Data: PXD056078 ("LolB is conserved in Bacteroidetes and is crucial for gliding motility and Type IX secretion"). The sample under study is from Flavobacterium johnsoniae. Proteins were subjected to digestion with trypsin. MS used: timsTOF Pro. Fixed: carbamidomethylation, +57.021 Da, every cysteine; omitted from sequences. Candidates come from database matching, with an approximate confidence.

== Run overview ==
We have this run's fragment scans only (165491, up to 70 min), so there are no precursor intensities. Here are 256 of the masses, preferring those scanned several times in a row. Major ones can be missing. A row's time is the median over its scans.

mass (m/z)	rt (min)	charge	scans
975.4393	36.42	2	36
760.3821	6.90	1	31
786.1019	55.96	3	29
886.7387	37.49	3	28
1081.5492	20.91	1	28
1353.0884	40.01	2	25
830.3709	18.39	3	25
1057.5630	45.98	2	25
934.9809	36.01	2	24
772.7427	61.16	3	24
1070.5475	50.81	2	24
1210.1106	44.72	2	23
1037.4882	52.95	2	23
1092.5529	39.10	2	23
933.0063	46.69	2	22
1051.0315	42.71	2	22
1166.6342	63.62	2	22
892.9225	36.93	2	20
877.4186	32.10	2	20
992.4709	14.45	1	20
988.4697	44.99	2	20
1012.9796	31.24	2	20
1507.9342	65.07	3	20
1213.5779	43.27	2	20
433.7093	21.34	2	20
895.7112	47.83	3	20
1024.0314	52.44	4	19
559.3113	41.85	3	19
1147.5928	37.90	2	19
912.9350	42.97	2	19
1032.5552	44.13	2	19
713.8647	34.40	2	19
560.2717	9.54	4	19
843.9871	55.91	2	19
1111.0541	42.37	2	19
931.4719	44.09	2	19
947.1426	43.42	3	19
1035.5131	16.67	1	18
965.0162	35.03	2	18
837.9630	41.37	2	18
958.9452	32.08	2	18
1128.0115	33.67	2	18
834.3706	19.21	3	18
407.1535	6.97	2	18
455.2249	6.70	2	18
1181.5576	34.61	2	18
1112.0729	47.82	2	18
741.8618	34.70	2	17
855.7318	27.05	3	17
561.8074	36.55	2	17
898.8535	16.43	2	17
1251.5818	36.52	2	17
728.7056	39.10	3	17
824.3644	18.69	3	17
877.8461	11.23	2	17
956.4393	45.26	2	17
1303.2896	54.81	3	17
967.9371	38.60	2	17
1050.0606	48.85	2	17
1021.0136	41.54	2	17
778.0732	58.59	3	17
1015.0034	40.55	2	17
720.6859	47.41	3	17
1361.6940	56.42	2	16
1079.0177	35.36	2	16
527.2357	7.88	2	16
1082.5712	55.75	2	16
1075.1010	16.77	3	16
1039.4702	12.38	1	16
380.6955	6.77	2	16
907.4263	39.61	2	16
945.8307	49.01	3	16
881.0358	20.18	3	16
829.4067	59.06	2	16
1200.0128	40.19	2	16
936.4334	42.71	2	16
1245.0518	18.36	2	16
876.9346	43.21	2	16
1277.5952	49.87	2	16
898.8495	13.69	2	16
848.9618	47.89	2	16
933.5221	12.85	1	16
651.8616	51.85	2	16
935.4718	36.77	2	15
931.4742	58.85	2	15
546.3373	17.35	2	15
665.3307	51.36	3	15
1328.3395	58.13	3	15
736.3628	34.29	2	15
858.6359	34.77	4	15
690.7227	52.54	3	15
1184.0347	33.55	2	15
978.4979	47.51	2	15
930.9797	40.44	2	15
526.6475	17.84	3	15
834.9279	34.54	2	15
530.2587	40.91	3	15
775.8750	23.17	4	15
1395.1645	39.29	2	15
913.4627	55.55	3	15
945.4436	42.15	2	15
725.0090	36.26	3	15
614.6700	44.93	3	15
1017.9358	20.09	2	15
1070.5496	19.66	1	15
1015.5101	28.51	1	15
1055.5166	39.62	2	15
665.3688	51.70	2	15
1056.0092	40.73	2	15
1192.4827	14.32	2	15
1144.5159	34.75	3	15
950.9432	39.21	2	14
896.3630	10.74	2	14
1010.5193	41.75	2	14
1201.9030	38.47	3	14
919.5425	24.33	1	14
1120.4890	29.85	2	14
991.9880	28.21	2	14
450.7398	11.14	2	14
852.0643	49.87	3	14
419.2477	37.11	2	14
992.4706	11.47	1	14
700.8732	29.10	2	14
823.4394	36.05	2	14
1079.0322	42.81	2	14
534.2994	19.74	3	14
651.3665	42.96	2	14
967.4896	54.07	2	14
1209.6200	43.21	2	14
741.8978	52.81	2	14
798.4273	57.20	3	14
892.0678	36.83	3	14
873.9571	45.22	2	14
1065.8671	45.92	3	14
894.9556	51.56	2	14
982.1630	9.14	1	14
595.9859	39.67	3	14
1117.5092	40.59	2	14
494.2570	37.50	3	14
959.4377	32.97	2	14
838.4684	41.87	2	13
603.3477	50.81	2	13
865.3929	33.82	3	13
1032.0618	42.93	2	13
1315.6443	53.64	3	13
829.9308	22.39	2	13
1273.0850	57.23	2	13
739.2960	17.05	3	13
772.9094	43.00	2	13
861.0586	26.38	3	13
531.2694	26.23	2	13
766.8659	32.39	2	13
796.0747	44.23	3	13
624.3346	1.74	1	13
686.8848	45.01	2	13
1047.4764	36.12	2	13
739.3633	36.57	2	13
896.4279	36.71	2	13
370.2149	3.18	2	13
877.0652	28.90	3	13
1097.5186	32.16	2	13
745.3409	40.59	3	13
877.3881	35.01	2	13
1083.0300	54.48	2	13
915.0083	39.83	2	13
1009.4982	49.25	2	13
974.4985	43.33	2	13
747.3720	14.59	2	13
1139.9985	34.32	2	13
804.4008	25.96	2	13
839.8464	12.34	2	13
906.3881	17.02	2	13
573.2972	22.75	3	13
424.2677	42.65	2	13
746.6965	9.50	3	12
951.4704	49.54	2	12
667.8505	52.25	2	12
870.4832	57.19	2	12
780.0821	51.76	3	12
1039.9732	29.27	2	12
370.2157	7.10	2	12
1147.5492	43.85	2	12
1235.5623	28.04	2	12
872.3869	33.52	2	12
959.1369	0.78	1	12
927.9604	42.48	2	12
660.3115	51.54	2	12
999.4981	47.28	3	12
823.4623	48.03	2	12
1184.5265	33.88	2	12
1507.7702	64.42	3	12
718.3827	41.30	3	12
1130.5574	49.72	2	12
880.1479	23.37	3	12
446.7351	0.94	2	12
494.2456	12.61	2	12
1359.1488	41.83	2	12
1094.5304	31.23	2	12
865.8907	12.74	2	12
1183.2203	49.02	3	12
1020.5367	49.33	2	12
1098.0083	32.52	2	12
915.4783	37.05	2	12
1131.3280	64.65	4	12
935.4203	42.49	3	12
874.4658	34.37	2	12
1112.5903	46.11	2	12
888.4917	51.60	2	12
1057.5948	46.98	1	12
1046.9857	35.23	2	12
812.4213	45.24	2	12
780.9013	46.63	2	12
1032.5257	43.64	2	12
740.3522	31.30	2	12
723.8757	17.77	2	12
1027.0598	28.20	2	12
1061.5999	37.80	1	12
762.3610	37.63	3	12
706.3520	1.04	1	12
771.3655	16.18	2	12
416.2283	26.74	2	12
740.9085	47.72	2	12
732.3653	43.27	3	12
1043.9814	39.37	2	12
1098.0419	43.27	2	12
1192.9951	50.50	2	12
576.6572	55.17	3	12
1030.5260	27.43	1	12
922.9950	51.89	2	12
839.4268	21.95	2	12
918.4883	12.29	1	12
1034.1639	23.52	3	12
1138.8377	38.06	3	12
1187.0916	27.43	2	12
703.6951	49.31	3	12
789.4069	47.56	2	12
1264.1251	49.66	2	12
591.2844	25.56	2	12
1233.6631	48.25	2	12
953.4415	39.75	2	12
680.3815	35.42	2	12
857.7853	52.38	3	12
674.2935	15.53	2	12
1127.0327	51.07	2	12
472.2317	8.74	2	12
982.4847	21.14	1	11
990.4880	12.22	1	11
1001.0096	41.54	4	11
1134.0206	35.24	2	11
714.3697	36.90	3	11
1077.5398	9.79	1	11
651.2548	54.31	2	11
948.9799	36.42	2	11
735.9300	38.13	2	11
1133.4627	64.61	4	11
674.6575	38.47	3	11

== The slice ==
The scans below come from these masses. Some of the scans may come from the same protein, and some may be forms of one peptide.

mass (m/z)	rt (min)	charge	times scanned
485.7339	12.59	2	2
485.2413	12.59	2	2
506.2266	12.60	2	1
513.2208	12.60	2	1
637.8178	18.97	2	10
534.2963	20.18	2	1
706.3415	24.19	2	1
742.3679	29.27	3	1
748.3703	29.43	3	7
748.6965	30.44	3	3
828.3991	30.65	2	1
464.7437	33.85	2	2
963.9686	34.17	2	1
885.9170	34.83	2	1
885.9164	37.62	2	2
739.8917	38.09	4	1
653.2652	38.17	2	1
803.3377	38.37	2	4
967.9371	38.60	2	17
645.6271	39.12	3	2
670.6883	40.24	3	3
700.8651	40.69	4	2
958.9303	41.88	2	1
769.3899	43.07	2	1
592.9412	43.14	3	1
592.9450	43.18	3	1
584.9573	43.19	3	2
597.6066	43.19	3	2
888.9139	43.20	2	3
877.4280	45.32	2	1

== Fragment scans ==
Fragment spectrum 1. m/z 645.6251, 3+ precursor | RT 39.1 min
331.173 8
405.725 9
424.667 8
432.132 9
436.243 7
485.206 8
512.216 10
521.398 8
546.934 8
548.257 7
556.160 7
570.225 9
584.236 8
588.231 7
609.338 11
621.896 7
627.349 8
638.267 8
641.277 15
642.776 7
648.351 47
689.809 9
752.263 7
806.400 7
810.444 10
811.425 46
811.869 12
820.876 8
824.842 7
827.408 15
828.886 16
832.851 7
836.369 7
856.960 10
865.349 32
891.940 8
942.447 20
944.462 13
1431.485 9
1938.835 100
Sequence: YDPFNNNQMYSVN[+0.9840]SIK
Probability correct: 85%
Could also be: another sequence or form [15%]
Fragment annotation:
331.173 8 ?
405.725 9 ?
424.667 8 ?
432.132 9 ?
436.243 7 ?
485.206 8 ?
512.216 10 ?
521.398 8 ?
546.934 8 ?
548.257 7 ?
556.160 7 ?
570.225 9 ?
584.236 8 ?
588.231 7 ?
609.338 11 ?
621.896 7 ?
627.349 8 ?
638.267 8 ?
641.277 15 ?
642.776 7 ?
648.351 47 y6
689.809 9 ?
752.263 7 ?
806.400 7 ?
810.444 10 ?
811.425 46 y7
811.869 12 ?
820.876 8 ?
824.842 7 ?
827.408 15 ?
828.886 16 y14++
832.851 7 ?
836.369 7 ?
856.960 10 ?
865.349 32 b7
891.940 8 ?
942.447 20 y8
944.462 13 ?
1431.485 9 ?
1938.835 100 ?

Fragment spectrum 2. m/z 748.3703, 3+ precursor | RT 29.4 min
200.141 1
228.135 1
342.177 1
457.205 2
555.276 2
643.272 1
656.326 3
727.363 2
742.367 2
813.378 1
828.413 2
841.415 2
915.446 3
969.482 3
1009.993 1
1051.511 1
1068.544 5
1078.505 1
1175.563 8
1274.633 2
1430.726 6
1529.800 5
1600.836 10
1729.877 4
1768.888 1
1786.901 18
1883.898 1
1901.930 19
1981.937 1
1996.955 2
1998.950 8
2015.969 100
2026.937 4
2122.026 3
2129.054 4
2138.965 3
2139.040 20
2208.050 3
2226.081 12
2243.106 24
Sequence: NINDGEAVRVPYSTATGYTSK
Probability correct: 99%
Fragment annotation:
200.141 1 a2
228.135 1 b2
342.177 1 b3
457.205 2 b4
555.276 2 y5
643.272 1 b6
656.326 3 y6
727.363 2 y7
742.367 2 precursor-H2O+++
813.378 1 b8
828.413 2 y8
841.415 2 ?
915.446 3 y9
969.482 3 b9
1009.993 1 ?
1051.511 1 b10-NH3
1068.544 5 b10
1078.505 1 y10
1175.563 8 y11
1274.633 2 y12
1430.726 6 y13
1529.800 5 y14
1600.836 10 y15
1729.877 4 y16
1768.888 1 y17-H2O
1786.901 18 y17
1883.898 1 ?
1901.930 19 y18
1981.937 1 ?
1996.955 2 ?
1998.950 8 y19-NH3
2015.969 100 y19
2026.937 4 ?
2122.026 3 ?
2129.054 4 y20
2138.965 3 ?
2139.040 20 ?
2208.050 3 ?
2226.081 12 ?
2243.106 24 precursor

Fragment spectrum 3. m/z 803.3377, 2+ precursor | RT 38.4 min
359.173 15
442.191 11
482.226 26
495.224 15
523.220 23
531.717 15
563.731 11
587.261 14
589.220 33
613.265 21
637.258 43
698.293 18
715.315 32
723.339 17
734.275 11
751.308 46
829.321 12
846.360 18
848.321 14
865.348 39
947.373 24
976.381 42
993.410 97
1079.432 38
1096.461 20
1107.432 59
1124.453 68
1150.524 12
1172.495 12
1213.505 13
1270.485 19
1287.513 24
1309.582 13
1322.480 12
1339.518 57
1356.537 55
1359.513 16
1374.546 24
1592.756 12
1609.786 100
Against scan 1, this peptide measures about 329.19 Da lighter. Recurring here: scan 1's b7. Shifted by that mass: that scan's y7 to 482.226 (y4 here), y8 to 613.265 (y5 here).
Sequence: YDPFNNNQMYSVN
Probability correct: 99%
Fragment annotation:
359.173 15 int(PFN)
442.191 11 ?
482.226 26 y4
495.224 15 a4
523.220 23 b4
531.717 15 ?
563.731 11 ?
587.261 14 int(PFNNN)
589.220 33 ?
613.265 21 y5
637.258 43 b5
698.293 18 ?
715.315 32 int(PFNNNQ)
723.339 17 ?
734.275 11 b6-NH3
751.308 46 b6
829.321 12 ?
846.360 18 ?
848.321 14 b7-NH3
865.348 39 b7
947.373 24 ?
976.381 42 b8-NH3
993.410 97 b8
1079.432 38 ?
1096.461 20 a9
1107.432 59 b9-NH3
1124.453 68 b9
1150.524 12 ?
1172.495 12 ?
1213.505 13 y10-NH3
1270.485 19 b10-NH3
1287.513 24 b10
1309.582 13 ?
1322.480 12 ?
1339.518 57 ?
1356.537 55 b11-H2O
1359.513 16 ?
1374.546 24 b11
1592.756 12 ?
1609.786 100 ?

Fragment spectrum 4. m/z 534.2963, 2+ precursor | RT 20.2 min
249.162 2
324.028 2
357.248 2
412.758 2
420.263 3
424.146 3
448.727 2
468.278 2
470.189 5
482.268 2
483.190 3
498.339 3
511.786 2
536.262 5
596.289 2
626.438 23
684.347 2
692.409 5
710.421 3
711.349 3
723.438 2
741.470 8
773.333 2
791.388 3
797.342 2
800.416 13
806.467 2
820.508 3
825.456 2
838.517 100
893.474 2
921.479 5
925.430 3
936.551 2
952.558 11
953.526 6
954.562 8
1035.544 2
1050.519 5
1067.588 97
Sequence: N[+0.9840]NPDLRPIK
Probability correct: 90%
Could also be: NN[+0.9840]PDLRPIK [10%]
Fragment annotation for the leading candidate:
249.162 2 ?
324.028 2 ?
357.248 2 y3
412.758 2 ?
420.263 3 ?
424.146 3 b4-H2O
448.727 2 ?
468.278 2 y8-NH3++
470.189 5 ?
482.268 2 ?
483.190 3 ?
498.339 3 ?
511.786 2 ?
536.262 5 ?
596.289 2 ?
626.438 23 y5
684.347 2 ?
692.409 5 int(PDLRPI)
710.421 3 ?
711.349 3 b6
723.438 2 ?
741.470 8 y6
773.333 2 ?
791.388 3 ?
797.342 2 ?
800.416 13 ?
806.467 2 ?
820.508 3 y7-H2O
825.456 2 ?
838.517 100 y7
893.474 2 ?
921.479 5 b8
925.430 3 ?
936.551 2 ?
952.558 11 y8
953.526 6 ?
954.562 8 ?
1035.544 2 ?
1050.519 5 ?
1067.588 97 precursor

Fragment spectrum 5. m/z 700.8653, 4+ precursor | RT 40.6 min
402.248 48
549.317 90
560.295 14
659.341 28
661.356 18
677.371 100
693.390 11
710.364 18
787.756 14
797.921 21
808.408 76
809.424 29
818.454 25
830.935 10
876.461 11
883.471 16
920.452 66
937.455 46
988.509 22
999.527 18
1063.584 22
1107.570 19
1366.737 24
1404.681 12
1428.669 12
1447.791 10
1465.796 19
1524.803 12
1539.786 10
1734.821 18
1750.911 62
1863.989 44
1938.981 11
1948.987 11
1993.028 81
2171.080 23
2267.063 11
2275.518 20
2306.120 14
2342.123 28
Sequence: NNPDLRPIKTNTTEVGLEMQFLNR
Probability correct: 90%
Fragment annotation:
402.248 48 y3
549.317 90 y4
560.295 14 ?
659.341 28 y11-H2O++
661.356 18 ?
677.371 100 y5
693.390 11 ?
710.364 18 b6
787.756 14 ?
797.921 21 b14++
808.408 76 y6
809.424 29 ?
818.454 25 ?
830.935 10 ?
876.461 11 ?
883.471 16 ?
920.452 66 ?
937.455 46 y7
988.509 22 b18-NH3++
999.527 18 ?
1063.584 22 ?
1107.570 19 y9
1366.737 24 ?
1404.681 12 ?
1428.669 12 ?
1447.791 10 b13-H2O
1465.796 19 b13
1524.803 12 ?
1539.786 10 ?
1734.821 18 y15-H2O
1750.911 62 b16
1863.989 44 b17
1938.981 11 ?
1948.987 11 ?
1993.028 81 b18
2171.080 23 ?
2267.063 11 ?
2275.518 20 ?
2306.120 14 ?
2342.123 28 ?

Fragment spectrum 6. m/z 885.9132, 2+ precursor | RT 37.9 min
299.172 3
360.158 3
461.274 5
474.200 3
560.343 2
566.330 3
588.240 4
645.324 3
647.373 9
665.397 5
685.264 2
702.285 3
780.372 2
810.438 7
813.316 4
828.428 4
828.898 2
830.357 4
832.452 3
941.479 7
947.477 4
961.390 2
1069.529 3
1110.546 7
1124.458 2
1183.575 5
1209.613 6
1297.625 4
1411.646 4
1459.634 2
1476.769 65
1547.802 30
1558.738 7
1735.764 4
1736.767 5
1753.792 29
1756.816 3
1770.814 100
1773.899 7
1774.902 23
Sequence: DPFNNNQMYSVNSIK
Probability correct: 99%
Fragment annotation:
299.172 3 ?
360.158 3 b3
461.274 5 y4
474.200 3 b4
560.343 2 y5
566.330 3 ?
588.240 4 b5
645.324 3 ?
647.373 9 y6
665.397 5 ?
685.264 2 b6-NH3
702.285 3 b6
780.372 2 ?
810.438 7 y7
813.316 4 b7-NH3
828.428 4 ?
828.898 2 ?
830.357 4 b7
832.452 3 ?
941.479 7 y8
947.477 4 ?
961.390 2 b8
1069.529 3 y9
1110.546 7 ?
1124.458 2 b9
1183.575 5 y10
1209.613 6 ?
1297.625 4 y11
1411.646 4 ?
1459.634 2 ?
1476.769 65 ?
1547.802 30 ?
1558.738 7 y13
1735.764 4 ?
1736.767 5 ?
1753.792 29 ?
1756.816 3 ?
1770.814 100 precursor
1773.899 7 ?
1774.902 23 ?

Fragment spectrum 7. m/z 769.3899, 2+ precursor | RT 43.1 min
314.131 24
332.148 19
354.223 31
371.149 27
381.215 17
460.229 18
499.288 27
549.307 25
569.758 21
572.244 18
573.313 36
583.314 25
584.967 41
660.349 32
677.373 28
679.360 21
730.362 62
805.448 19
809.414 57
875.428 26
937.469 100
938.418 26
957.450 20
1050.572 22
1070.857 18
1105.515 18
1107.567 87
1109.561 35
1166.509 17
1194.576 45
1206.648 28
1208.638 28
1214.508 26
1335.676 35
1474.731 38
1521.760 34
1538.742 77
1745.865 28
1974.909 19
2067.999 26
Compared with scan 5, this peptide measures about 1262.67 Da lighter. The peaks in common include scan 5's y4, y5, y7 and y9. Moved by the same mass: that scan's b18 to 730.362 (b7 here).
Sequence: TTEVGLEMQFLNR
Probability correct: 99%
Fragment annotation:
314.131 24 b3-H2O
332.148 19 b3
354.223 31 ?
371.149 27 ?
381.215 17 ?
460.229 18 y7-H2O++
499.288 27 ?
549.307 25 y4
569.758 21 ?
572.244 18 ?
573.313 36 ?
583.314 25 b6-H2O
584.967 41 ?
660.349 32 y5-NH3
677.373 28 y5
679.360 21 ?
730.362 62 b7
805.448 19 ?
809.414 57 ?
875.428 26 ?
937.469 100 y7
938.418 26 ?
957.450 20 ?
1050.572 22 ?
1070.857 18 ?
1105.515 18 ?
1107.567 87 y9
1109.561 35 ?
1166.509 17 ?
1194.576 45 ?
1206.648 28 y10
1208.638 28 ?
1214.508 26 ?
1335.676 35 y11
1474.731 38 ?
1521.760 34 ?
1538.742 77 ?
1745.865 28 ?
1974.909 19 ?
2067.999 26 ?

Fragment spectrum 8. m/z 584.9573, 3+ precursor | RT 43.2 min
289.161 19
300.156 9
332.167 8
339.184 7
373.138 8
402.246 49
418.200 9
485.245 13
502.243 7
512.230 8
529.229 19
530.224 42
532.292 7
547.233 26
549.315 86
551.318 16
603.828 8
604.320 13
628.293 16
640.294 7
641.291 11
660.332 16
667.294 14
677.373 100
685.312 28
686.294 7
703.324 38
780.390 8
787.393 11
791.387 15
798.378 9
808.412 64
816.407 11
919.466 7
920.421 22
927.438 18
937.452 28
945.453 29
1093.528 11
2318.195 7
Against scan 7, the neutral mass is about 215.08 Da heavier. Recurring here: that scan's y4, y5 and y7. Moved by the same mass: scan 7's b3 to 547.233 (b5 here), b7 to 945.453 (b9 here).
Sequence: TNTTEVGLEMQFLNR
Probability correct: 99%
Fragment annotation:
289.161 19 y2
300.156 9 int(GLE)
332.167 8 ?
339.184 7 y5++
373.138 8 ?
402.246 49 y3
418.200 9 b4
485.245 13 ?
502.243 7 ?
512.230 8 ?
529.229 19 b5-H2O
530.224 42 ?
532.292 7 y4-NH3
547.233 26 b5
549.315 86 y4
551.318 16 ?
603.828 8 ?
604.320 13 ?
628.293 16 b6-H2O
640.294 7 ?
641.291 11 ?
660.332 16 ?
667.294 14 ?
677.373 100 y5
685.312 28 b7-H2O
686.294 7 b7-NH3
703.324 38 b7
780.390 8 ?
787.393 11 ?
791.387 15 y6-NH3
798.378 9 ?
808.412 64 y6
816.407 11 b8
919.466 7 ?
920.421 22 y7-NH3
927.438 18 b9-H2O
937.452 28 y7
945.453 29 b9
1093.528 11 ?
2318.195 7 ?

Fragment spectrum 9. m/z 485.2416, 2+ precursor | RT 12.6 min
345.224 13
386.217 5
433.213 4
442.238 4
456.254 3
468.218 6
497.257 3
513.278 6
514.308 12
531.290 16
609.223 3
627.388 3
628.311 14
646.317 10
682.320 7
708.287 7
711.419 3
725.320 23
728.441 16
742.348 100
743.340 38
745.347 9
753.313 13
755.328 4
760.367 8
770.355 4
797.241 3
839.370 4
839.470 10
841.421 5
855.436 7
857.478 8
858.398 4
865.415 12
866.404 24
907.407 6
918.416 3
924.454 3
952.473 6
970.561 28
Sequence: not identified

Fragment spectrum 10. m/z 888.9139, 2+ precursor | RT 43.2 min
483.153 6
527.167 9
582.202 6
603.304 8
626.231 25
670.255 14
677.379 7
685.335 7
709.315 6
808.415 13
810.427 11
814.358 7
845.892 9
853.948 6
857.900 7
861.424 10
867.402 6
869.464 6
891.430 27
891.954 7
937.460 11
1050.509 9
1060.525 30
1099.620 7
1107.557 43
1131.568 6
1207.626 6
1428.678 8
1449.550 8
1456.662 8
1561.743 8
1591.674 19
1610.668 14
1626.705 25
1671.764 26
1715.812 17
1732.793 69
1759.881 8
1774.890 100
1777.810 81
Sequence: TNTTEVGLEMQFLNR, carrying an aluminium ion in place of three protons (+23.958 Da) at an undetermined site
Probability correct: 40%
Could also be: another sequence or form [60%]
Fragment annotation:
483.153 6 ?
527.167 9 ?
582.202 6 ?
603.304 8 ?
626.231 25 ?
670.255 14 b6
677.379 7 y5
685.335 7 ?
709.315 6 ?
808.415 13 y6
810.427 11 ?
814.358 7 ?
845.892 9 ?
853.948 6 ?
857.900 7 ?
861.424 10 ?
867.402 6 ?
869.464 6 ?
891.430 27 ?
891.954 7 ?
937.460 11 y7
1050.509 9 ?
1060.525 30 ?
1099.620 7 ?
1107.557 43 y9
1131.568 6 ?
1207.626 6 ?
1428.678 8 ?
1449.550 8 ?
1456.662 8 ?
1561.743 8 y13
1591.674 19 ?
1610.668 14 ?
1626.705 25 ?
1671.764 26 ?
1715.812 17 ?
1732.793 69 ?
1759.881 8 ?
1774.890 100 ?
1777.810 81 ?

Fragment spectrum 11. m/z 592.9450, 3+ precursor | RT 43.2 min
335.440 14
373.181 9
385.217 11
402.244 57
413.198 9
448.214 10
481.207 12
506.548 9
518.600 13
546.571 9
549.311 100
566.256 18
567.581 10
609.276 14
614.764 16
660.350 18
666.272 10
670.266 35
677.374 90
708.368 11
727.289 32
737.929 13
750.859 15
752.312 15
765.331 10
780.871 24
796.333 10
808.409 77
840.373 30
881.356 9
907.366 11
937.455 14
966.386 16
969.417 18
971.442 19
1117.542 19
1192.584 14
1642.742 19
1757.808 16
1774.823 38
Compared with scan 8, the neutral mass is about 23.96 Da heavier. The peaks in common include that scan's y3, y4, y5, y6 and y7. Shifted by that mass: scan 8's b7 to 727.289, b8 to 840.373, b9 to 969.417.
Sequence: TNTTEVGLEMQFLNR + an aluminium ion in place of three protons (+23.958 Da) (site open)
Probability correct: 90%
Fragment annotation:
335.440 14 ?
373.181 9 ?
385.217 11 y3-NH3
402.244 57 y3
413.198 9 ?
448.214 10 ?
481.207 12 ?
506.548 9 ?
518.600 13 ?
546.571 9 ?
549.311 100 y4
566.256 18 ?
567.581 10 ?
609.276 14 ?
614.764 16 ?
660.350 18 y5-NH3
666.272 10 ?
670.266 35 b6
677.374 90 y5
708.368 11 ?
727.289 32 b7
737.929 13 ?
750.859 15 ?
752.312 15 ?
765.331 10 ?
780.871 24 ?
796.333 10 ?
808.409 77 y6
840.373 30 b8
881.356 9 ?
907.366 11 ?
937.455 14 y7
966.386 16 ?
969.417 18 b9
971.442 19 ?
1117.542 19 ?
1192.584 14 ?
1642.742 19 ?
1757.808 16 ?
1774.823 38 ?

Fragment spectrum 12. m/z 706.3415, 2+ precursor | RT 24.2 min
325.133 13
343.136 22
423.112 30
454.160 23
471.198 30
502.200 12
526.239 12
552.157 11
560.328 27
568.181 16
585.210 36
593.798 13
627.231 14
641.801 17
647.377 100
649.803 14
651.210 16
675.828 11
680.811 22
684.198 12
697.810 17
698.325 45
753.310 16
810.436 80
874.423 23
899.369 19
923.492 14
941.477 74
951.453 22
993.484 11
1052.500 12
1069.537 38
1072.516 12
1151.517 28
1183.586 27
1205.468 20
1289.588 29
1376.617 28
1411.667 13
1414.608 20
Against scan 6, this peptide measures about 359.14 Da lighter. Recurring here: that scan's y6, y7, y8, y9 and y10. Moved by the same mass: scan 6's b6 to 343.136 (b3 here).
Sequence: NNNQMYSVNSIK
Probability correct: 90%
Fragment annotation:
325.133 13 ?
343.136 22 b3
423.112 30 ?
454.160 23 ?
471.198 30 b4
502.200 12 ?
526.239 12 ?
552.157 11 ?
560.328 27 ?
568.181 16 ?
585.210 36 b5-NH3
593.798 13 ?
627.231 14 ?
641.801 17 ?
647.377 100 y6
649.803 14 ?
651.210 16 ?
675.828 11 ?
680.811 22 ?
684.198 12 ?
697.810 17 ?
698.325 45 ?
753.310 16 ?
810.436 80 y7
874.423 23 ?
899.369 19 ?
923.492 14 ?
941.477 74 y8
951.453 22 ?
993.484 11 ?
1052.500 12 y9-NH3
1069.537 38 y9
1072.516 12 ?
1151.517 28 ?
1183.586 27 y10
1205.468 20 ?
1289.588 29 ?
1376.617 28 ?
1411.667 13 precursor
1414.608 20 ?

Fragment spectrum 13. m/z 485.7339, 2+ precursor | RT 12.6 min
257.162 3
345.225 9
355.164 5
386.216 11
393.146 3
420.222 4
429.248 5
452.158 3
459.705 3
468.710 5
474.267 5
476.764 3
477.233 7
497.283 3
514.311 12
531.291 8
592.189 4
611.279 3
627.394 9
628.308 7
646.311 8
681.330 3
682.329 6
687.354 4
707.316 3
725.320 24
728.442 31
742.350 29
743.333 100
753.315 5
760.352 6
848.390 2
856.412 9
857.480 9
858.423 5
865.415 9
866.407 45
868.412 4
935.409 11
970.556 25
Sequence: NIN[-17.0265]DGEAVR
Probability correct: 70%
Could also be: another sequence or form [30%]
Fragment annotation:
257.162 3 y2-NH3
345.225 9 y3
355.164 5 ?
386.216 11 ?
393.146 3 ?
420.222 4 ?
429.248 5 ?
452.158 3 ?
459.705 3 ?
468.710 5 ?
474.267 5 y4
476.764 3 ?
477.233 7 ?
497.283 3 ?
514.311 12 ?
531.291 8 y5
592.189 4 ?
611.279 3 ?
627.394 9 ?
628.308 7 y6-H2O
646.311 8 y6
681.330 3 ?
682.329 6 ?
687.354 4 ?
707.316 3 ?
725.320 24 y7-H2O
728.442 31 ?
742.350 29 ?
743.333 100 y7
753.315 5 ?
760.352 6 ?
848.390 2 ?
856.412 9 y8
857.480 9 ?
858.423 5 ?
865.415 9 ?
866.407 45 ?
868.412 4 ?
935.409 11 ?
970.556 25 ?

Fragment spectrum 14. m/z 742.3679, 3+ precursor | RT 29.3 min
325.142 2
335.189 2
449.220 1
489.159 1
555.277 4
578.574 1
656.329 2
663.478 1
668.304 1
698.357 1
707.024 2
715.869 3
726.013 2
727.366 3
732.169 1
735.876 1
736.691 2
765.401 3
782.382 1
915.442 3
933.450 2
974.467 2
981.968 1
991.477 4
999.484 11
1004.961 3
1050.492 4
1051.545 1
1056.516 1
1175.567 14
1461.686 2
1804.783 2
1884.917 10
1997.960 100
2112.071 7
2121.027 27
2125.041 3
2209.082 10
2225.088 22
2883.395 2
Sequence: NIND[-18.0106]GEAVRVPYSTATGYTSK
Probability correct: 20%
Could also be: NINDGE[-18.0106]AVRVPYSTATGYTSK [15%]; another sequence or form [65%]
Fragment annotation for the leading candidate:
325.142 2 ?
335.189 2 y3
449.220 1 y9-H2O++
489.159 1 ?
555.277 4 y5
578.574 1 ?
656.329 2 y6
663.478 1 ?
668.304 1 ?
698.357 1 ?
707.024 2 ?
715.869 3 y13++
726.013 2 ?
727.366 3 y7
732.169 1 ?
735.876 1 ?
736.691 2 precursor-NH3+++
765.401 3 y14++
782.382 1 ?
915.442 3 y9
933.450 2 b9-H2O
974.467 2 ?
981.968 1 ?
991.477 4 ?
999.484 11 y19++
1004.961 3 ?
1050.492 4 ?
1051.545 1 ?
1056.516 1 ?
1175.567 14 y11
1461.686 2 ?
1804.783 2 ?
1884.917 10 ?
1997.960 100 y19
2112.071 7 ?
2121.027 27 ?
2125.041 3 ?
2209.082 10 ?
2225.088 22 precursor
2883.395 2 ?

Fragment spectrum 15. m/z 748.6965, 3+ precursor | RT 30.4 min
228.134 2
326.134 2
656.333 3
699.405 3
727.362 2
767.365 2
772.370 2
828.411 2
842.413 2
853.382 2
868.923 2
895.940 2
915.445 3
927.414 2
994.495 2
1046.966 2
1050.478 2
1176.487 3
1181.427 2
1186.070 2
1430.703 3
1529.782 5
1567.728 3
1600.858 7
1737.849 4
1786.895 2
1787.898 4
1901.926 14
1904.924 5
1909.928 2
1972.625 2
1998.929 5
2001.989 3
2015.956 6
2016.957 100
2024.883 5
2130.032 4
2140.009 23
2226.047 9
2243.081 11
Relative to scan 2, this peptide measures about 0.98 Da heavier. Shared peaks include scan 2's y6, y7, y8, y9, y14, y15, y17 and y18. Moved by the same mass: scan 2's y19 to 2016.957, y20 to 2130.032.
Sequence: NIN[+0.9840]DGEAVRVPYSTATGYTSK
Probability correct: 90%
Fragment annotation:
228.134 2 b2
326.134 2 b3-NH3
656.333 3 y6
699.405 3 ?
727.362 2 y7
767.365 2 ?
772.370 2 ?
828.411 2 y8
842.413 2 ?
853.382 2 ?
868.923 2 ?
895.940 2 ?
915.445 3 y9
927.414 2 ?
994.495 2 ?
1046.966 2 ?
1050.478 2 ?
1176.487 3 ?
1181.427 2 ?
1186.070 2 ?
1430.703 3 ?
1529.782 5 y14
1567.728 3 ?
1600.858 7 y15
1737.849 4 ?
1786.895 2 y17
1787.898 4 y17 iso1
1901.926 14 y18
1904.924 5 ?
1909.928 2 ?
1972.625 2 ?
1998.929 5 y19-H2O
2001.989 3 ?
2015.956 6 ?
2016.957 100 y19
2024.883 5 ?
2130.032 4 y20
2140.009 23 ?
2226.047 9 ?
2243.081 11 ?

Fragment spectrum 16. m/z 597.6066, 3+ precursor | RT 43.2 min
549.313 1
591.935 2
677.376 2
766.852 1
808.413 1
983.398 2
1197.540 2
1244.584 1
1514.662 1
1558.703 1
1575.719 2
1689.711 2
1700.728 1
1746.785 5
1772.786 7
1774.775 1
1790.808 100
Sequence: TNTTEVGLEMQFLNR plus a calcium ion in place of two protons (+37.947 Da), site not determined
Probability correct: 40%
Could also be: another sequence or form [60%]
Fragment annotation:
549.313 1 y4
591.935 2 precursor-NH3+++
677.376 2 y5
766.852 1 ?
808.413 1 y6
983.398 2 b9
1197.540 2 ?
1244.584 1 y10
1514.662 1 ?
1558.703 1 y13-NH3
1575.719 2 y13
1689.711 2 ?
1700.728 1 ?
1746.785 5 ?
1772.786 7 ?
1774.775 1 ?
1790.808 100 precursor

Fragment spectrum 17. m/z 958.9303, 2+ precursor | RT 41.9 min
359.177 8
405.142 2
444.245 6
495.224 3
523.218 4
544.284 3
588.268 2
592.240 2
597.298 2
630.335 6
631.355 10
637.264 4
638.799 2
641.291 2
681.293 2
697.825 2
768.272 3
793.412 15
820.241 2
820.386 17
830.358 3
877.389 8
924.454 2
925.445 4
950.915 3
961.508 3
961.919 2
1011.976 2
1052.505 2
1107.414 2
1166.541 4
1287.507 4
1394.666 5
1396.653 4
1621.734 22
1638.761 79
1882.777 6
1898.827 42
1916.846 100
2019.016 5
Against scan 1, this peptide measures about 18.01 Da lighter. Moved by the same mass: that scan's y6 to 630.335, y7 to 793.412, y8 to 924.454.
Sequence: YDPFNNNQMYSVN[-17.0265]SIK
Probability correct: 70%
Could also be: another sequence or form [30%]
Fragment annotation:
359.177 8 ?
405.142 2 ?
444.245 6 y4
495.224 3 a4
523.218 4 b4
544.284 3 ?
588.268 2 ?
592.240 2 ?
597.298 2 ?
630.335 6 y6
631.355 10 ?
637.264 4 b5
638.799 2 ?
641.291 2 ?
681.293 2 ?
697.825 2 y12++
768.272 3 ?
793.412 15 y7
820.241 2 ?
820.386 17 ?
830.358 3 ?
877.389 8 y15++
924.454 2 y8
925.445 4 ?
950.915 3 ?
961.508 3 ?
961.919 2 ?
1011.976 2 ?
1052.505 2 y9
1107.414 2 b9-NH3
1166.541 4 y10
1287.507 4 b10
1394.666 5 ?
1396.653 4 ?
1621.734 22 y14-NH3
1638.761 79 y14
1882.777 6 ?
1898.827 42 ?
1916.846 100 precursor
2019.016 5 ?

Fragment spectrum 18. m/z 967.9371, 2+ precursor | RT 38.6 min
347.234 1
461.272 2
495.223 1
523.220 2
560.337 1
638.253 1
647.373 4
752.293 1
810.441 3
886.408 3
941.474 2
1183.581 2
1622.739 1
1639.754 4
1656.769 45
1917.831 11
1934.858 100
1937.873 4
Against scan 6, this peptide measures about 164.05 Da heavier. Shared peaks include that scan's y4, y5, y6, y7, y8 and y10. Shifted by that mass: that scan's b4 to 638.253 (b5 here), b5 to 752.293 (b6 here).
Sequence: YDPFN[+0.9840]NNQMYSVNSIK
Probability correct: 75%
Could also be: YDPFNN[+0.9840]NQMYSVNSIK [25%]
Fragment annotation for the leading candidate:
347.234 1 y3
461.272 2 y4
495.223 1 a4
523.220 2 b4
560.337 1 y5
638.253 1 b5
647.373 4 y6
752.293 1 b6
810.441 3 y7
886.408 3 y15++
941.474 2 y8
1183.581 2 y10
1622.739 1 ?
1639.754 4 y14-NH3
1656.769 45 y14
1917.831 11 ?
1934.858 100 precursor
1937.873 4 ?

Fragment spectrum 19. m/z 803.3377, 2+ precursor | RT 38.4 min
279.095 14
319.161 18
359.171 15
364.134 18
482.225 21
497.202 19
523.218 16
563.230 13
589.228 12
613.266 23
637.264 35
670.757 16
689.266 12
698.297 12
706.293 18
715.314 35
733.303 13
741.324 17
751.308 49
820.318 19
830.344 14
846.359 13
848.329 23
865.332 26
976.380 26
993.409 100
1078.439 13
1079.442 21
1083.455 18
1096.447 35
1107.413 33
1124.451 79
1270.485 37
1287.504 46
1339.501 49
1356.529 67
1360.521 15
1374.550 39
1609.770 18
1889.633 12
Same precursor as scan 3 and at about the same time. The peaks in common include that scan's b5, b6, b8, b9, b10, b11, y4 and y5.
Sequence: YDPFNNNQMYSVN
Probability correct: 99%
Fragment annotation:
279.095 14 b2
319.161 18 y3
359.171 15 int(PFN)
364.134 18 ?
482.225 21 y4
497.202 19 ?
523.218 16 b4
563.230 13 ?
589.228 12 ?
613.266 23 y5
637.264 35 b5
670.757 16 ?
689.266 12 ?
698.297 12 ?
706.293 18 ?
715.314 35 int(PFNNNQ)
733.303 13 b6-H2O
741.324 17 y6
751.308 49 b6
820.318 19 ?
830.344 14 ?
846.359 13 ?
848.329 23 b7-NH3
865.332 26 ?
976.380 26 b8-NH3
993.409 100 b8
1078.439 13 ?
1079.442 21 ?
1083.455 18 y9
1096.447 35 a9
1107.413 33 b9-NH3
1124.451 79 b9
1270.485 37 b10-NH3
1287.504 46 b10
1339.501 49 ?
1356.529 67 b11-H2O
1360.521 15 ?
1374.550 39 b11
1609.770 18 ?
1889.633 12 ?

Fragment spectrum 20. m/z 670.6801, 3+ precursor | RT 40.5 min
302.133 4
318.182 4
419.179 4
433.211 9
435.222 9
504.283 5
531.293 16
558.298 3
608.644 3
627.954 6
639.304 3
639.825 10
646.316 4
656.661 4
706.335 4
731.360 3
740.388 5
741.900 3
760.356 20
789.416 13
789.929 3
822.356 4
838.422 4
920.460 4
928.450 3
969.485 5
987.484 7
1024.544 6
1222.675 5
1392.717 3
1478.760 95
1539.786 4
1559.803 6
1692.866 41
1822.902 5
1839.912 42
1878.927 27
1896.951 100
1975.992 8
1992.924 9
Sequence: IGFDVSLYKNINDGEAVR
Probability correct: 99%
Fragment annotation:
302.133 4 int(DVS)
318.182 4 b3
419.179 4 ?
433.211 9 b4
435.222 9 ?
504.283 5 ?
531.293 16 y5
558.298 3 y10++
608.644 3 ?
627.954 6 ?
639.304 3 ?
639.825 10 y11++
646.316 4 y6
656.661 4 ?
706.335 4 ?
731.360 3 b13-H2O++
740.388 5 b13++
741.900 3 ?
760.356 20 y7
789.416 13 y14++
789.929 3 ?
822.356 4 ?
838.422 4 y15-NH3++
920.460 4 y16++
928.450 3 ?
969.485 5 y9-H2O
987.484 7 y9
1024.544 6 ?
1222.675 5 ?
1392.717 3 ?
1478.760 95 y13
1539.786 4 ?
1559.803 6 y14-H2O
1692.866 41 y15
1822.902 5 y16-NH3
1839.912 42 y16
1878.927 27 y17-H2O
1896.951 100 y17
1975.992 8 ?
1992.924 9 ?

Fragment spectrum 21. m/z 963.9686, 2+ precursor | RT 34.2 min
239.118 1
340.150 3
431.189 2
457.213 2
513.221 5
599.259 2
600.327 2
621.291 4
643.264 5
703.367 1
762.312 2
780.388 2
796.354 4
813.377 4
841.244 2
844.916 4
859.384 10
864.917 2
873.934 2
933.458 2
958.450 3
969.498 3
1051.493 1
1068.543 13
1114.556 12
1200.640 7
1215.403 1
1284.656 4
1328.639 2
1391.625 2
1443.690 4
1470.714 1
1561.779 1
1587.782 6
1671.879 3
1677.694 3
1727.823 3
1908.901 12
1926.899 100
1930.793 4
Compared with scan 2, the neutral mass is about 316.17 Da lighter. The peaks in common include scan 2's b4, b6, b8 and b10. Shifted by that mass: that scan's y6 to 340.150 (y3 here), y11 to 859.384 (y8 here), y12 to 958.450 (y9 here), y13 to 1114.556 (y10 here), y15 to 1284.656 (y12 here).
Sequence: NINDGEAVRVPYSTATGY
Probability correct: 90%
Fragment annotation:
239.118 1 ?
340.150 3 y3
431.189 2 ?
457.213 2 b4
513.221 5 ?
599.259 2 y6
600.327 2 ?
621.291 4 int(PYSTAT)
643.264 5 b6
703.367 1 ?
762.312 2 ?
780.388 2 ?
796.354 4 b8-NH3
813.377 4 b8
841.244 2 ?
844.916 4 b16++
859.384 10 y8
864.917 2 b17-NH3++
873.934 2 ?
933.458 2 ?
958.450 3 y9
969.498 3 ?
1051.493 1 ?
1068.543 13 b10
1114.556 12 y10
1200.640 7 ?
1215.403 1 ?
1284.656 4 y12
1328.639 2 b12
1391.625 2 ?
1443.690 4 ?
1470.714 1 y14
1561.779 1 ?
1587.782 6 b15
1671.879 3 ?
1677.694 3 ?
1727.823 3 b17-H2O
1908.901 12 ?
1926.899 100 ?
1930.793 4 ?

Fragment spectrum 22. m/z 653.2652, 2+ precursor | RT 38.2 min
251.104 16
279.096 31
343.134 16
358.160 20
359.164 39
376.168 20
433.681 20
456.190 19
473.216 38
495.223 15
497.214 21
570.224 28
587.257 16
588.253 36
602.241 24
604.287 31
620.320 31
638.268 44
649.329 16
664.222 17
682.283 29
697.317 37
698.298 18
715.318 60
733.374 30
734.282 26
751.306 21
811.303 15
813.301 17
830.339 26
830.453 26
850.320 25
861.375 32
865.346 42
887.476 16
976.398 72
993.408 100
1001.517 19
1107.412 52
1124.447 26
Relative to scan 3, this peptide measures about 300.14 Da lighter. Recurring here: that scan's b6, b7, b8 and b9.
Sequence: YDPFNNNQMY
Probability correct: 98%
Fragment annotation:
251.104 16 a2
279.096 31 b2
343.134 16 int(NNN)
358.160 20 ?
359.164 39 ?
376.168 20 ?
433.681 20 ?
456.190 19 ?
473.216 38 int(PFNN)
495.223 15 ?
497.214 21 ?
570.224 28 ?
587.257 16 int(PFNNN)
588.253 36 ?
602.241 24 ?
604.287 31 ?
620.320 31 ?
638.268 44 ?
649.329 16 ?
664.222 17 ?
682.283 29 ?
697.317 37 ?
698.298 18 ?
715.318 60 int(PFNNNQ)
733.374 30 ?
734.282 26 b6-NH3
751.306 21 b6
811.303 15 ?
813.301 17 ?
830.339 26 ?
830.453 26 ?
850.320 25 ?
861.375 32 ?
865.346 42 b7
887.476 16 ?
976.398 72 ?
993.408 100 b8
1001.517 19 ?
1107.412 52 b9-NH3
1124.447 26 b9

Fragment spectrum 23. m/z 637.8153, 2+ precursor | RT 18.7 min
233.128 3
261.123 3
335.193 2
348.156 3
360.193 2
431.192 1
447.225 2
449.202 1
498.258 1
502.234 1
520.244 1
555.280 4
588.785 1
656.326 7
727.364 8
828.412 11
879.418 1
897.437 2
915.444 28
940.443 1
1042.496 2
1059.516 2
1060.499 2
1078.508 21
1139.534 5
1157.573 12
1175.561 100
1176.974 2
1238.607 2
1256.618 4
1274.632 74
Against scan 2, the neutral mass is about 968.47 Da lighter. Recurring here: that scan's y5, y6, y7, y8, y9, y10 and y11.
Sequence: VPYSTATGYTSK
Probability correct: 99%
Fragment annotation:
233.128 3 int(PY-CO)
261.123 3 int(PY)
335.193 2 y3
348.156 3 int(PYS)
360.193 2 b3
431.192 1 ?
447.225 2 b4
449.202 1 int(PYST)
498.258 1 y4
502.234 1 ?
520.244 1 int(PYSTA)
555.280 4 y5
588.785 1 ?
656.326 7 y6
727.364 8 y7
828.412 11 y8
879.418 1 ?
897.437 2 y9-H2O
915.444 28 y9
940.443 1 b9
1042.496 2 ?
1059.516 2 ?
1060.499 2 y10-H2O
1078.508 21 y10
1139.534 5 ?
1157.573 12 ?
1175.561 100 y11
1176.974 2 ?
1238.607 2 ?
1256.618 4 ?
1274.632 74 precursor

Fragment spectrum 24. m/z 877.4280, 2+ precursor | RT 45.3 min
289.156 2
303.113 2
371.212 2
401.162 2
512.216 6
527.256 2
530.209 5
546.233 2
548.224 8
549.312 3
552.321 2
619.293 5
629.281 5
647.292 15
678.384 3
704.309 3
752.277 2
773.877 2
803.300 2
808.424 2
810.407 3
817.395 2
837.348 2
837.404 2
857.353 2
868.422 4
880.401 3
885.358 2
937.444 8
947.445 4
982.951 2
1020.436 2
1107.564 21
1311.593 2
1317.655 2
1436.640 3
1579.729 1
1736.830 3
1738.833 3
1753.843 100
Relative to scan 8, the neutral mass is about 0.99 Da heavier. Shared peaks include scan 8's y4, y6 and y7. Moved by the same mass: that scan's b5 to 548.224, b7 to 704.309, b8 to 817.395.
Sequence: TN[+0.9840]TTEVGLEMQFLNR
Probability correct: 95%
Fragment annotation:
289.156 2 ?
303.113 2 ?
371.212 2 ?
401.162 2 b4-H2O
512.216 6 ?
527.256 2 ?
530.209 5 b5-H2O
546.233 2 ?
548.224 8 b5
549.312 3 y4
552.321 2 ?
619.293 5 a6
629.281 5 b6-H2O
647.292 15 b6
678.384 3 ?
704.309 3 b7
752.277 2 ?
773.877 2 ?
803.300 2 ?
808.424 2 y6
810.407 3 ?
817.395 2 b8
837.348 2 ?
837.404 2 ?
857.353 2 ?
868.422 4 precursor-H2O++
880.401 3 ?
885.358 2 ?
937.444 8 y7
947.445 4 ?
982.951 2 ?
1020.436 2 ?
1107.564 21 y9
1311.593 2 ?
1317.655 2 y11-H2O
1436.640 3 ?
1579.729 1 b14
1736.830 3 ?
1738.833 3 ?
1753.843 100 precursor

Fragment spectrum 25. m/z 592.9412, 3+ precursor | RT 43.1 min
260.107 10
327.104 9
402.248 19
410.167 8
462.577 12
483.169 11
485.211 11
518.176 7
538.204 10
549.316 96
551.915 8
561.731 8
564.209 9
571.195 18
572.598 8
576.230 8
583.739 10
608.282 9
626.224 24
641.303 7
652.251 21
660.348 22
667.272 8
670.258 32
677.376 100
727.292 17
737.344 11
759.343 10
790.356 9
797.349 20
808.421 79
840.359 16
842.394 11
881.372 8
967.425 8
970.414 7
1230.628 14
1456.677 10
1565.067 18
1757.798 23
The same precursor as scan 11 and at about the same time. Recurring here: that scan's b6, b7, b8, y3, y4, y5 and y6.
Sequence: TNTTEVGLEMQFLNR plus an aluminium ion in place of three protons (+23.958 Da), site not determined
Probability correct: 90%
Fragment annotation:
260.107 10 int(MQ)
327.104 9 ?
402.248 19 y3
410.167 8 ?
462.577 12 ?
483.169 11 ?
485.211 11 ?
518.176 7 ?
538.204 10 ?
549.316 96 y4
551.915 8 ?
561.731 8 ?
564.209 9 ?
571.195 18 b5
572.598 8 ?
576.230 8 ?
583.739 10 ?
608.282 9 ?
626.224 24 ?
641.303 7 ?
652.251 21 b6-H2O
660.348 22 y5-NH3
667.272 8 ?
670.258 32 b6
677.376 100 y5
727.292 17 b7
737.344 11 ?
759.343 10 ?
790.356 9 ?
797.349 20 ?
808.421 79 y6
840.359 16 b8
842.394 11 ?
881.372 8 ?
967.425 8 ?
970.414 7 ?
1230.628 14 ?
1456.677 10 ?
1565.067 18 ?
1757.798 23 ?

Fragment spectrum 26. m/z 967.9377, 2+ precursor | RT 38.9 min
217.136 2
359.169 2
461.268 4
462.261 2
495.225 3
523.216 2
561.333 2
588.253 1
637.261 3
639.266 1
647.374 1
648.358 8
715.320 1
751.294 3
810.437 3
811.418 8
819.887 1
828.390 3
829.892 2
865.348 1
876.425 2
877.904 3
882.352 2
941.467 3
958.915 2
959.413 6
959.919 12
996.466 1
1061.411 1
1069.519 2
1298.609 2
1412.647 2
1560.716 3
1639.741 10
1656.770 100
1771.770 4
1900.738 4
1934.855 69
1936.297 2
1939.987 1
Sequence: YDPFNNNQMYSVN[+0.9840]SIK
Probability correct: 35%
Could also be: YDPFNNN[+0.9840]QMYSVNSIK [25%]; YDPFNNNQ[+0.9840]MYSVNSIK [20%]; YDPFNN[+0.9840]NQMYSVNSIK [10%]
Fragment annotation for the leading candidate:
217.136 2 ?
359.169 2 int(PFN)
461.268 4 ?
462.261 2 y4
495.225 3 a4
523.216 2 b4
561.333 2 y5
588.253 1 ?
637.261 3 b5
639.266 1 ?
647.374 1 ?
648.358 8 y6
715.320 1 int(PFNNNQ)
751.294 3 b6
810.437 3 ?
811.418 8 y7
819.887 1 y14-H2O++
828.390 3 ?
829.892 2 ?
865.348 1 b7
876.425 2 ?
877.904 3 y15-NH3++
882.352 2 ?
941.467 3 ?
958.915 2 precursor-H2O++
959.413 6 precursor-NH3++
959.919 12 precursor-NH3++ iso1
996.466 1 ?
1061.411 1 ?
1069.519 2 ?
1298.609 2 y11
1412.647 2 y12
1560.716 3 ?
1639.741 10 y14-NH3
1656.770 100 y14
1771.770 4 y15
1900.738 4 ?
1934.855 69 precursor
1936.297 2 ?
1939.987 1 ?

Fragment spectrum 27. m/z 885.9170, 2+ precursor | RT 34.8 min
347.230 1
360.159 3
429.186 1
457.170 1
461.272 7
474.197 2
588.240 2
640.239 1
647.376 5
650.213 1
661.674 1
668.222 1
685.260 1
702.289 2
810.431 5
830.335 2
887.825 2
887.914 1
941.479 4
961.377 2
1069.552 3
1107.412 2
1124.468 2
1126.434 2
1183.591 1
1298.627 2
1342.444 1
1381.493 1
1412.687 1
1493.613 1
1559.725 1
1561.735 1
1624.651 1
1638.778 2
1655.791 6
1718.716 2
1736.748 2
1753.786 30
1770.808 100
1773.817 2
Same precursor as scan 6, but 3 min earlier. Shared peaks include that scan's b8, b9, y4, y6, y7, y8, y9 and y10.
Sequence: DPFNNNQMYSVNSIK
Probability correct: 99%
Fragment annotation:
347.230 1 y3
360.159 3 b3
429.186 1 ?
457.170 1 b4-NH3
461.272 7 y4
474.197 2 b4
588.240 2 b5
640.239 1 ?
647.376 5 y6
650.213 1 ?
661.674 1 ?
668.222 1 ?
685.260 1 b6-NH3
702.289 2 b6
810.431 5 y7
830.335 2 b7
887.825 2 ?
887.914 1 ?
941.479 4 y8
961.377 2 b8
1069.552 3 y9
1107.412 2 b9-NH3
1124.468 2 b9
1126.434 2 ?
1183.591 1 y10
1298.627 2 ?
1342.444 1 ?
1381.493 1 ?
1412.687 1 ?
1493.613 1 b13-H2O
1559.725 1 ?
1561.735 1 ?
1624.651 1 ?
1638.778 2 y14-NH3
1655.791 6 y14
1718.716 2 ?
1736.748 2 ?
1753.786 30 ?
1770.808 100 precursor
1773.817 2 ?

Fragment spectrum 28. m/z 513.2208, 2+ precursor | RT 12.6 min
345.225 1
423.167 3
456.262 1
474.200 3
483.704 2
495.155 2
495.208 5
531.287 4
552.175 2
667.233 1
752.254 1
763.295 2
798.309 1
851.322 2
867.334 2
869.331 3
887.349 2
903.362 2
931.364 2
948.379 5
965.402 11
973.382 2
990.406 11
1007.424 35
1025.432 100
Sequence: NINDGEAVR with a calcium ion in place of two protons (+37.947 Da); the site is not settled
Probability correct: 40%
Could also be: another sequence or form [60%]
Fragment annotation:
345.225 1 y3
423.167 3 ?
456.262 1 y4-H2O
474.200 3 ?
483.704 2 ?
495.155 2 b4
495.208 5 ?
531.287 4 y5
552.175 2 b5
667.233 1 y6-NH3
752.254 1 b7
763.295 2 ?
798.309 1 y7
851.322 2 b8
867.334 2 ?
869.331 3 ?
887.349 2 ?
903.362 2 ?
931.364 2 ?
948.379 5 ?
965.402 11 ?
973.382 2 ?
990.406 11 ?
1007.424 35 ?
1025.432 100 precursor

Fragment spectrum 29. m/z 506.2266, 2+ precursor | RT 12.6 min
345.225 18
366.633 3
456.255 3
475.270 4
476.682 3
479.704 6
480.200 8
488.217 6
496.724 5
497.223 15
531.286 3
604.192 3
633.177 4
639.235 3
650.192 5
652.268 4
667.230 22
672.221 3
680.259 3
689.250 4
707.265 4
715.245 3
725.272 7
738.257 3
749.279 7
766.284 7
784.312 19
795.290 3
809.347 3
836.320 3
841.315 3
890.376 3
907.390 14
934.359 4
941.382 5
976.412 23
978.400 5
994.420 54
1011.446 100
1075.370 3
Sequence: NINDGEAVR + an aluminium ion in place of three protons (+23.958 Da) (site open)
Probability correct: 90%
Fragment annotation:
345.225 18 y3
366.633 3 ?
456.255 3 y4-H2O
475.270 4 ?
476.682 3 ?
479.704 6 ?
480.200 8 ?
488.217 6 ?
496.724 5 ?
497.223 15 precursor-H2O++
531.286 3 y5
604.192 3 ?
633.177 4 ?
639.235 3 ?
650.192 5 b6-NH3
652.268 4 y6-H2O
667.230 22 b6
672.221 3 ?
680.259 3 ?
689.250 4 ?
707.265 4 ?
715.245 3 ?
725.272 7 ?
738.257 3 b7
749.279 7 ?
766.284 7 ?
784.312 19 y7
795.290 3 ?
809.347 3 ?
836.320 3 ?
841.315 3 ?
890.376 3 ?
907.390 14 ?
934.359 4 ?
941.382 5 ?
976.412 23 ?
978.400 5 ?
994.420 54 ?
1011.446 100 ?
1075.370 3 ?

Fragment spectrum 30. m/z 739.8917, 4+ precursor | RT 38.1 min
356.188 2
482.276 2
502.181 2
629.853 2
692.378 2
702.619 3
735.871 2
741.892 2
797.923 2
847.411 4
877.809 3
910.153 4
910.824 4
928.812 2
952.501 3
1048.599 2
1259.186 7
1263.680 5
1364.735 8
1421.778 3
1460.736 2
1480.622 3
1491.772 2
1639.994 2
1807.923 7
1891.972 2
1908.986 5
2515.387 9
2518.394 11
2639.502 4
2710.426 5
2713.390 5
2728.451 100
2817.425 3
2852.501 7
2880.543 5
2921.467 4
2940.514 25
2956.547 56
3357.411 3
Sequence: NNPDLRPIKTNTTEVGLEMQFLNRR
Probability correct: 90%
Fragment annotation:
356.188 2 ?
482.276 2 int(PDLR)
502.181 2 ?
629.853 2 ?
692.378 2 ?
702.619 3 ?
735.871 2 ?
741.892 2 ?
797.923 2 b14++
847.411 4 ?
877.809 3 y22+++
910.153 4 y23+++
910.824 4 ?
928.812 2 ?
952.501 3 ?
1048.599 2 b9
1259.186 7 ?
1263.680 5 b11
1364.735 8 b12
1421.778 3 y24++
1460.736 2 ?
1480.622 3 ?
1491.772 2 y12
1639.994 2 ?
1807.923 7 y15
1891.972 2 y16-NH3
1908.986 5 y16
2515.387 9 ?
2518.394 11 ?
2639.502 4 ?
2710.426 5 y23-H2O
2713.390 5 ?
2728.451 100 y23
2817.425 3 ?
2852.501 7 ?
2880.543 5 ?
2921.467 4 ?
2940.514 25 ?
2956.547 56 precursor
3357.411 3 ?

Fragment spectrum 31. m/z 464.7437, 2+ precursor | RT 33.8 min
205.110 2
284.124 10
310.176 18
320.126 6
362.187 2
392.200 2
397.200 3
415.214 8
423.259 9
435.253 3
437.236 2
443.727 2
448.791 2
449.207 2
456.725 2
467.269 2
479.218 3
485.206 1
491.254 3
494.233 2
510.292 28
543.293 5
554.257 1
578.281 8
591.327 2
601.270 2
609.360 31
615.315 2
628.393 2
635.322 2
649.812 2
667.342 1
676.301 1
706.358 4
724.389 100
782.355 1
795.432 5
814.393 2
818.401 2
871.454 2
Sequence: GFDVSLYK
Probability correct: 99%
Fragment annotation:
205.110 2 ?
284.124 10 ?
310.176 18 y2
320.126 6 b3
362.187 2 ?
392.200 2 ?
397.200 3 ?
415.214 8 ?
423.259 9 y3
435.253 3 ?
437.236 2 ?
443.727 2 ?
448.791 2 ?
449.207 2 ?
456.725 2 ?
467.269 2 ?
479.218 3 ?
485.206 1 ?
491.254 3 ?
494.233 2 ?
510.292 28 y4
543.293 5 ?
554.257 1 ?
578.281 8 ?
591.327 2 ?
601.270 2 ?
609.360 31 y5
615.315 2 ?
628.393 2 ?
635.322 2 ?
649.812 2 ?
667.342 1 ?
676.301 1 ?
706.358 4 ?
724.389 100 y6
782.355 1 ?
795.432 5 ?
814.393 2 ?
818.401 2 ?
871.454 2 y7

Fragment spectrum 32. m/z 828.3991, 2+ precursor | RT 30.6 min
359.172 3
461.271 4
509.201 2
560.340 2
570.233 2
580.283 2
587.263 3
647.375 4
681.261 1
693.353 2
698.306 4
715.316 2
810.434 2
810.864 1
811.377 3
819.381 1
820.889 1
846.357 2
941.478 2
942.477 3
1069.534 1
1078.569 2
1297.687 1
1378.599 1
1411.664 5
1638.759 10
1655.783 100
Against scan 6, this peptide measures about 115.03 Da lighter. The peaks in common include that scan's y4, y5, y6, y7, y8 and y9. Moved by the same mass: that scan's b4 to 359.172 (b3 here), b6 to 587.263 (b5 here), b7 to 715.316 (b6 here), b8 to 846.357 (b7 here).
Sequence: PFNNNQMYSVNSIK
Probability correct: 99%
Fragment annotation:
359.172 3 b3
461.271 4 y4
509.201 2 ?
560.340 2 y5
570.233 2 b5-NH3
580.283 2 ?
587.263 3 b5
647.375 4 y6
681.261 1 ?
693.353 2 ?
698.306 4 ?
715.316 2 b6
810.434 2 y7
810.864 1 ?
811.377 3 ?
819.381 1 ?
820.889 1 ?
846.357 2 b7
941.478 2 y8
942.477 3 ?
1069.534 1 y9
1078.569 2 ?
1297.687 1 ?
1378.599 1 ?
1411.664 5 y12
1638.759 10 ?
1655.783 100 precursor

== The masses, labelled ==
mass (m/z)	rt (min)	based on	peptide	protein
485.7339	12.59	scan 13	NIN[-17.0265]DGEAVR (uncertain)	SusC-like TonB-dependent receptor (A5FMY7), if the peptide is right
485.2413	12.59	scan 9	unlabelled	-
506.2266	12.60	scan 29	NINDGEAVR, carrying an aluminium ion in place of three protons (+23.958 Da) at an undetermined site	SusC-like TonB-dependent receptor (A5FMY7)
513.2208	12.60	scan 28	NINDGEAVR plus a calcium ion in place of two protons (+37.947 Da), site not determined (only a guess)	SusC-like TonB-dependent receptor (A5FMY7), if the peptide is right
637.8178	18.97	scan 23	VPYSTATGYTSK	SusC-like TonB-dependent receptor (A5FMY7)
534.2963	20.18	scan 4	N[+0.9840]NPDLRPIK (site uncertain)	SusC-like TonB-dependent receptor (A5FMY7)
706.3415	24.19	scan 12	NNNQMYSVNSIK	SusC-like TonB-dependent receptor (A5FMY7)
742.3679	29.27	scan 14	NIND[-18.0106]GEAVRVPYSTATGYTSK (only a guess)	SusC-like TonB-dependent receptor (A5FMY7), if the peptide is right
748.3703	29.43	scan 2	NINDGEAVRVPYSTATGYTSK	SusC-like TonB-dependent receptor (A5FMY7)
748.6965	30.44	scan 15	NIN[+0.9840]DGEAVRVPYSTATGYTSK	SusC-like TonB-dependent receptor (A5FMY7)
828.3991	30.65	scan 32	PFNNNQMYSVNSIK	SusC-like TonB-dependent receptor (A5FMY7)
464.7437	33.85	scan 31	GFDVSLYK	SusC-like TonB-dependent receptor (A5FMY7)
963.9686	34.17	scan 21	NINDGEAVRVPYSTATGY	SusC-like TonB-dependent receptor (A5FMY7)
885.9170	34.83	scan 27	DPFNNNQMYSVNSIK	SusC-like TonB-dependent receptor (A5FMY7)
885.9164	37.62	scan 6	DPFNNNQMYSVNSIK	SusC-like TonB-dependent receptor (A5FMY7)
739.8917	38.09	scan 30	NNPDLRPIKTNTTEVGLEMQFLNRR	SusC-like TonB-dependent receptor (A5FMY7)
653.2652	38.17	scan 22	YDPFNNNQMY	SusC-like TonB-dependent receptor (A5FMY7)
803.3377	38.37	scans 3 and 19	YDPFNNNQMYSVN	SusC-like TonB-dependent receptor (A5FMY7)
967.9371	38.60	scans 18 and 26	YDPFN[+0.9840]NNQMYSVNSIK (site uncertain)	SusC-like TonB-dependent receptor (A5FMY7)
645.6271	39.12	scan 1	YDPFNNNQMYSVN[+0.9840]SIK	SusC-like TonB-dependent receptor (A5FMY7)
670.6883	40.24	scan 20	IGFDVSLYKNINDGEAVR	SusC-like TonB-dependent receptor (A5FMY7)
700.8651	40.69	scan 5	NNPDLRPIKTNTTEVGLEMQFLNR	SusC-like TonB-dependent receptor (A5FMY7)
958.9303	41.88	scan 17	YDPFNNNQMYSVN[-17.0265]SIK (uncertain)	SusC-like TonB-dependent receptor (A5FMY7), if the peptide is right
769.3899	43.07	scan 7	TTEVGLEMQFLNR	SusC-like TonB-dependent receptor (A5FMY7)
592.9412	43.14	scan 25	TNTTEVGLEMQFLNR plus an aluminium ion in place of three protons (+23.958 Da), site not determined	SusC-like TonB-dependent receptor (A5FMY7)
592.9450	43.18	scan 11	TNTTEVGLEMQFLNR, carrying an aluminium ion in place of three protons (+23.958 Da) at an undetermined site	SusC-like TonB-dependent receptor (A5FMY7)
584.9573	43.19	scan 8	TNTTEVGLEMQFLNR	SusC-like TonB-dependent receptor (A5FMY7)
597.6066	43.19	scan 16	TNTTEVGLEMQFLNR + a calcium ion in place of two protons (+37.947 Da) (site open) (only a guess)	SusC-like TonB-dependent receptor (A5FMY7), if the peptide is right
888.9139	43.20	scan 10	TNTTEVGLEMQFLNR + an aluminium ion in place of three protons (+23.958 Da) (site open) (only a guess)	SusC-like TonB-dependent receptor (A5FMY7), if the peptide is right
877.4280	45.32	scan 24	TN[+0.9840]TTEVGLEMQFLNR	SusC-like TonB-dependent receptor (A5FMY7)

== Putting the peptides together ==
- Scans 1, 2, 3, 4, 5, 6, 7, 8, 11, 12, 15, 18, 19, 20, 21, 22, 23, 24, 25, 26, 27, 29, 30, 31 and 32: 17 peptides of SusC-like TonB-dependent receptor (Fjoh_0403, A5FMY7). These scans cover residues 717-787 of its 1083 residues. Scans 10, 13, 14, 16, 17 and 28 may belong here too.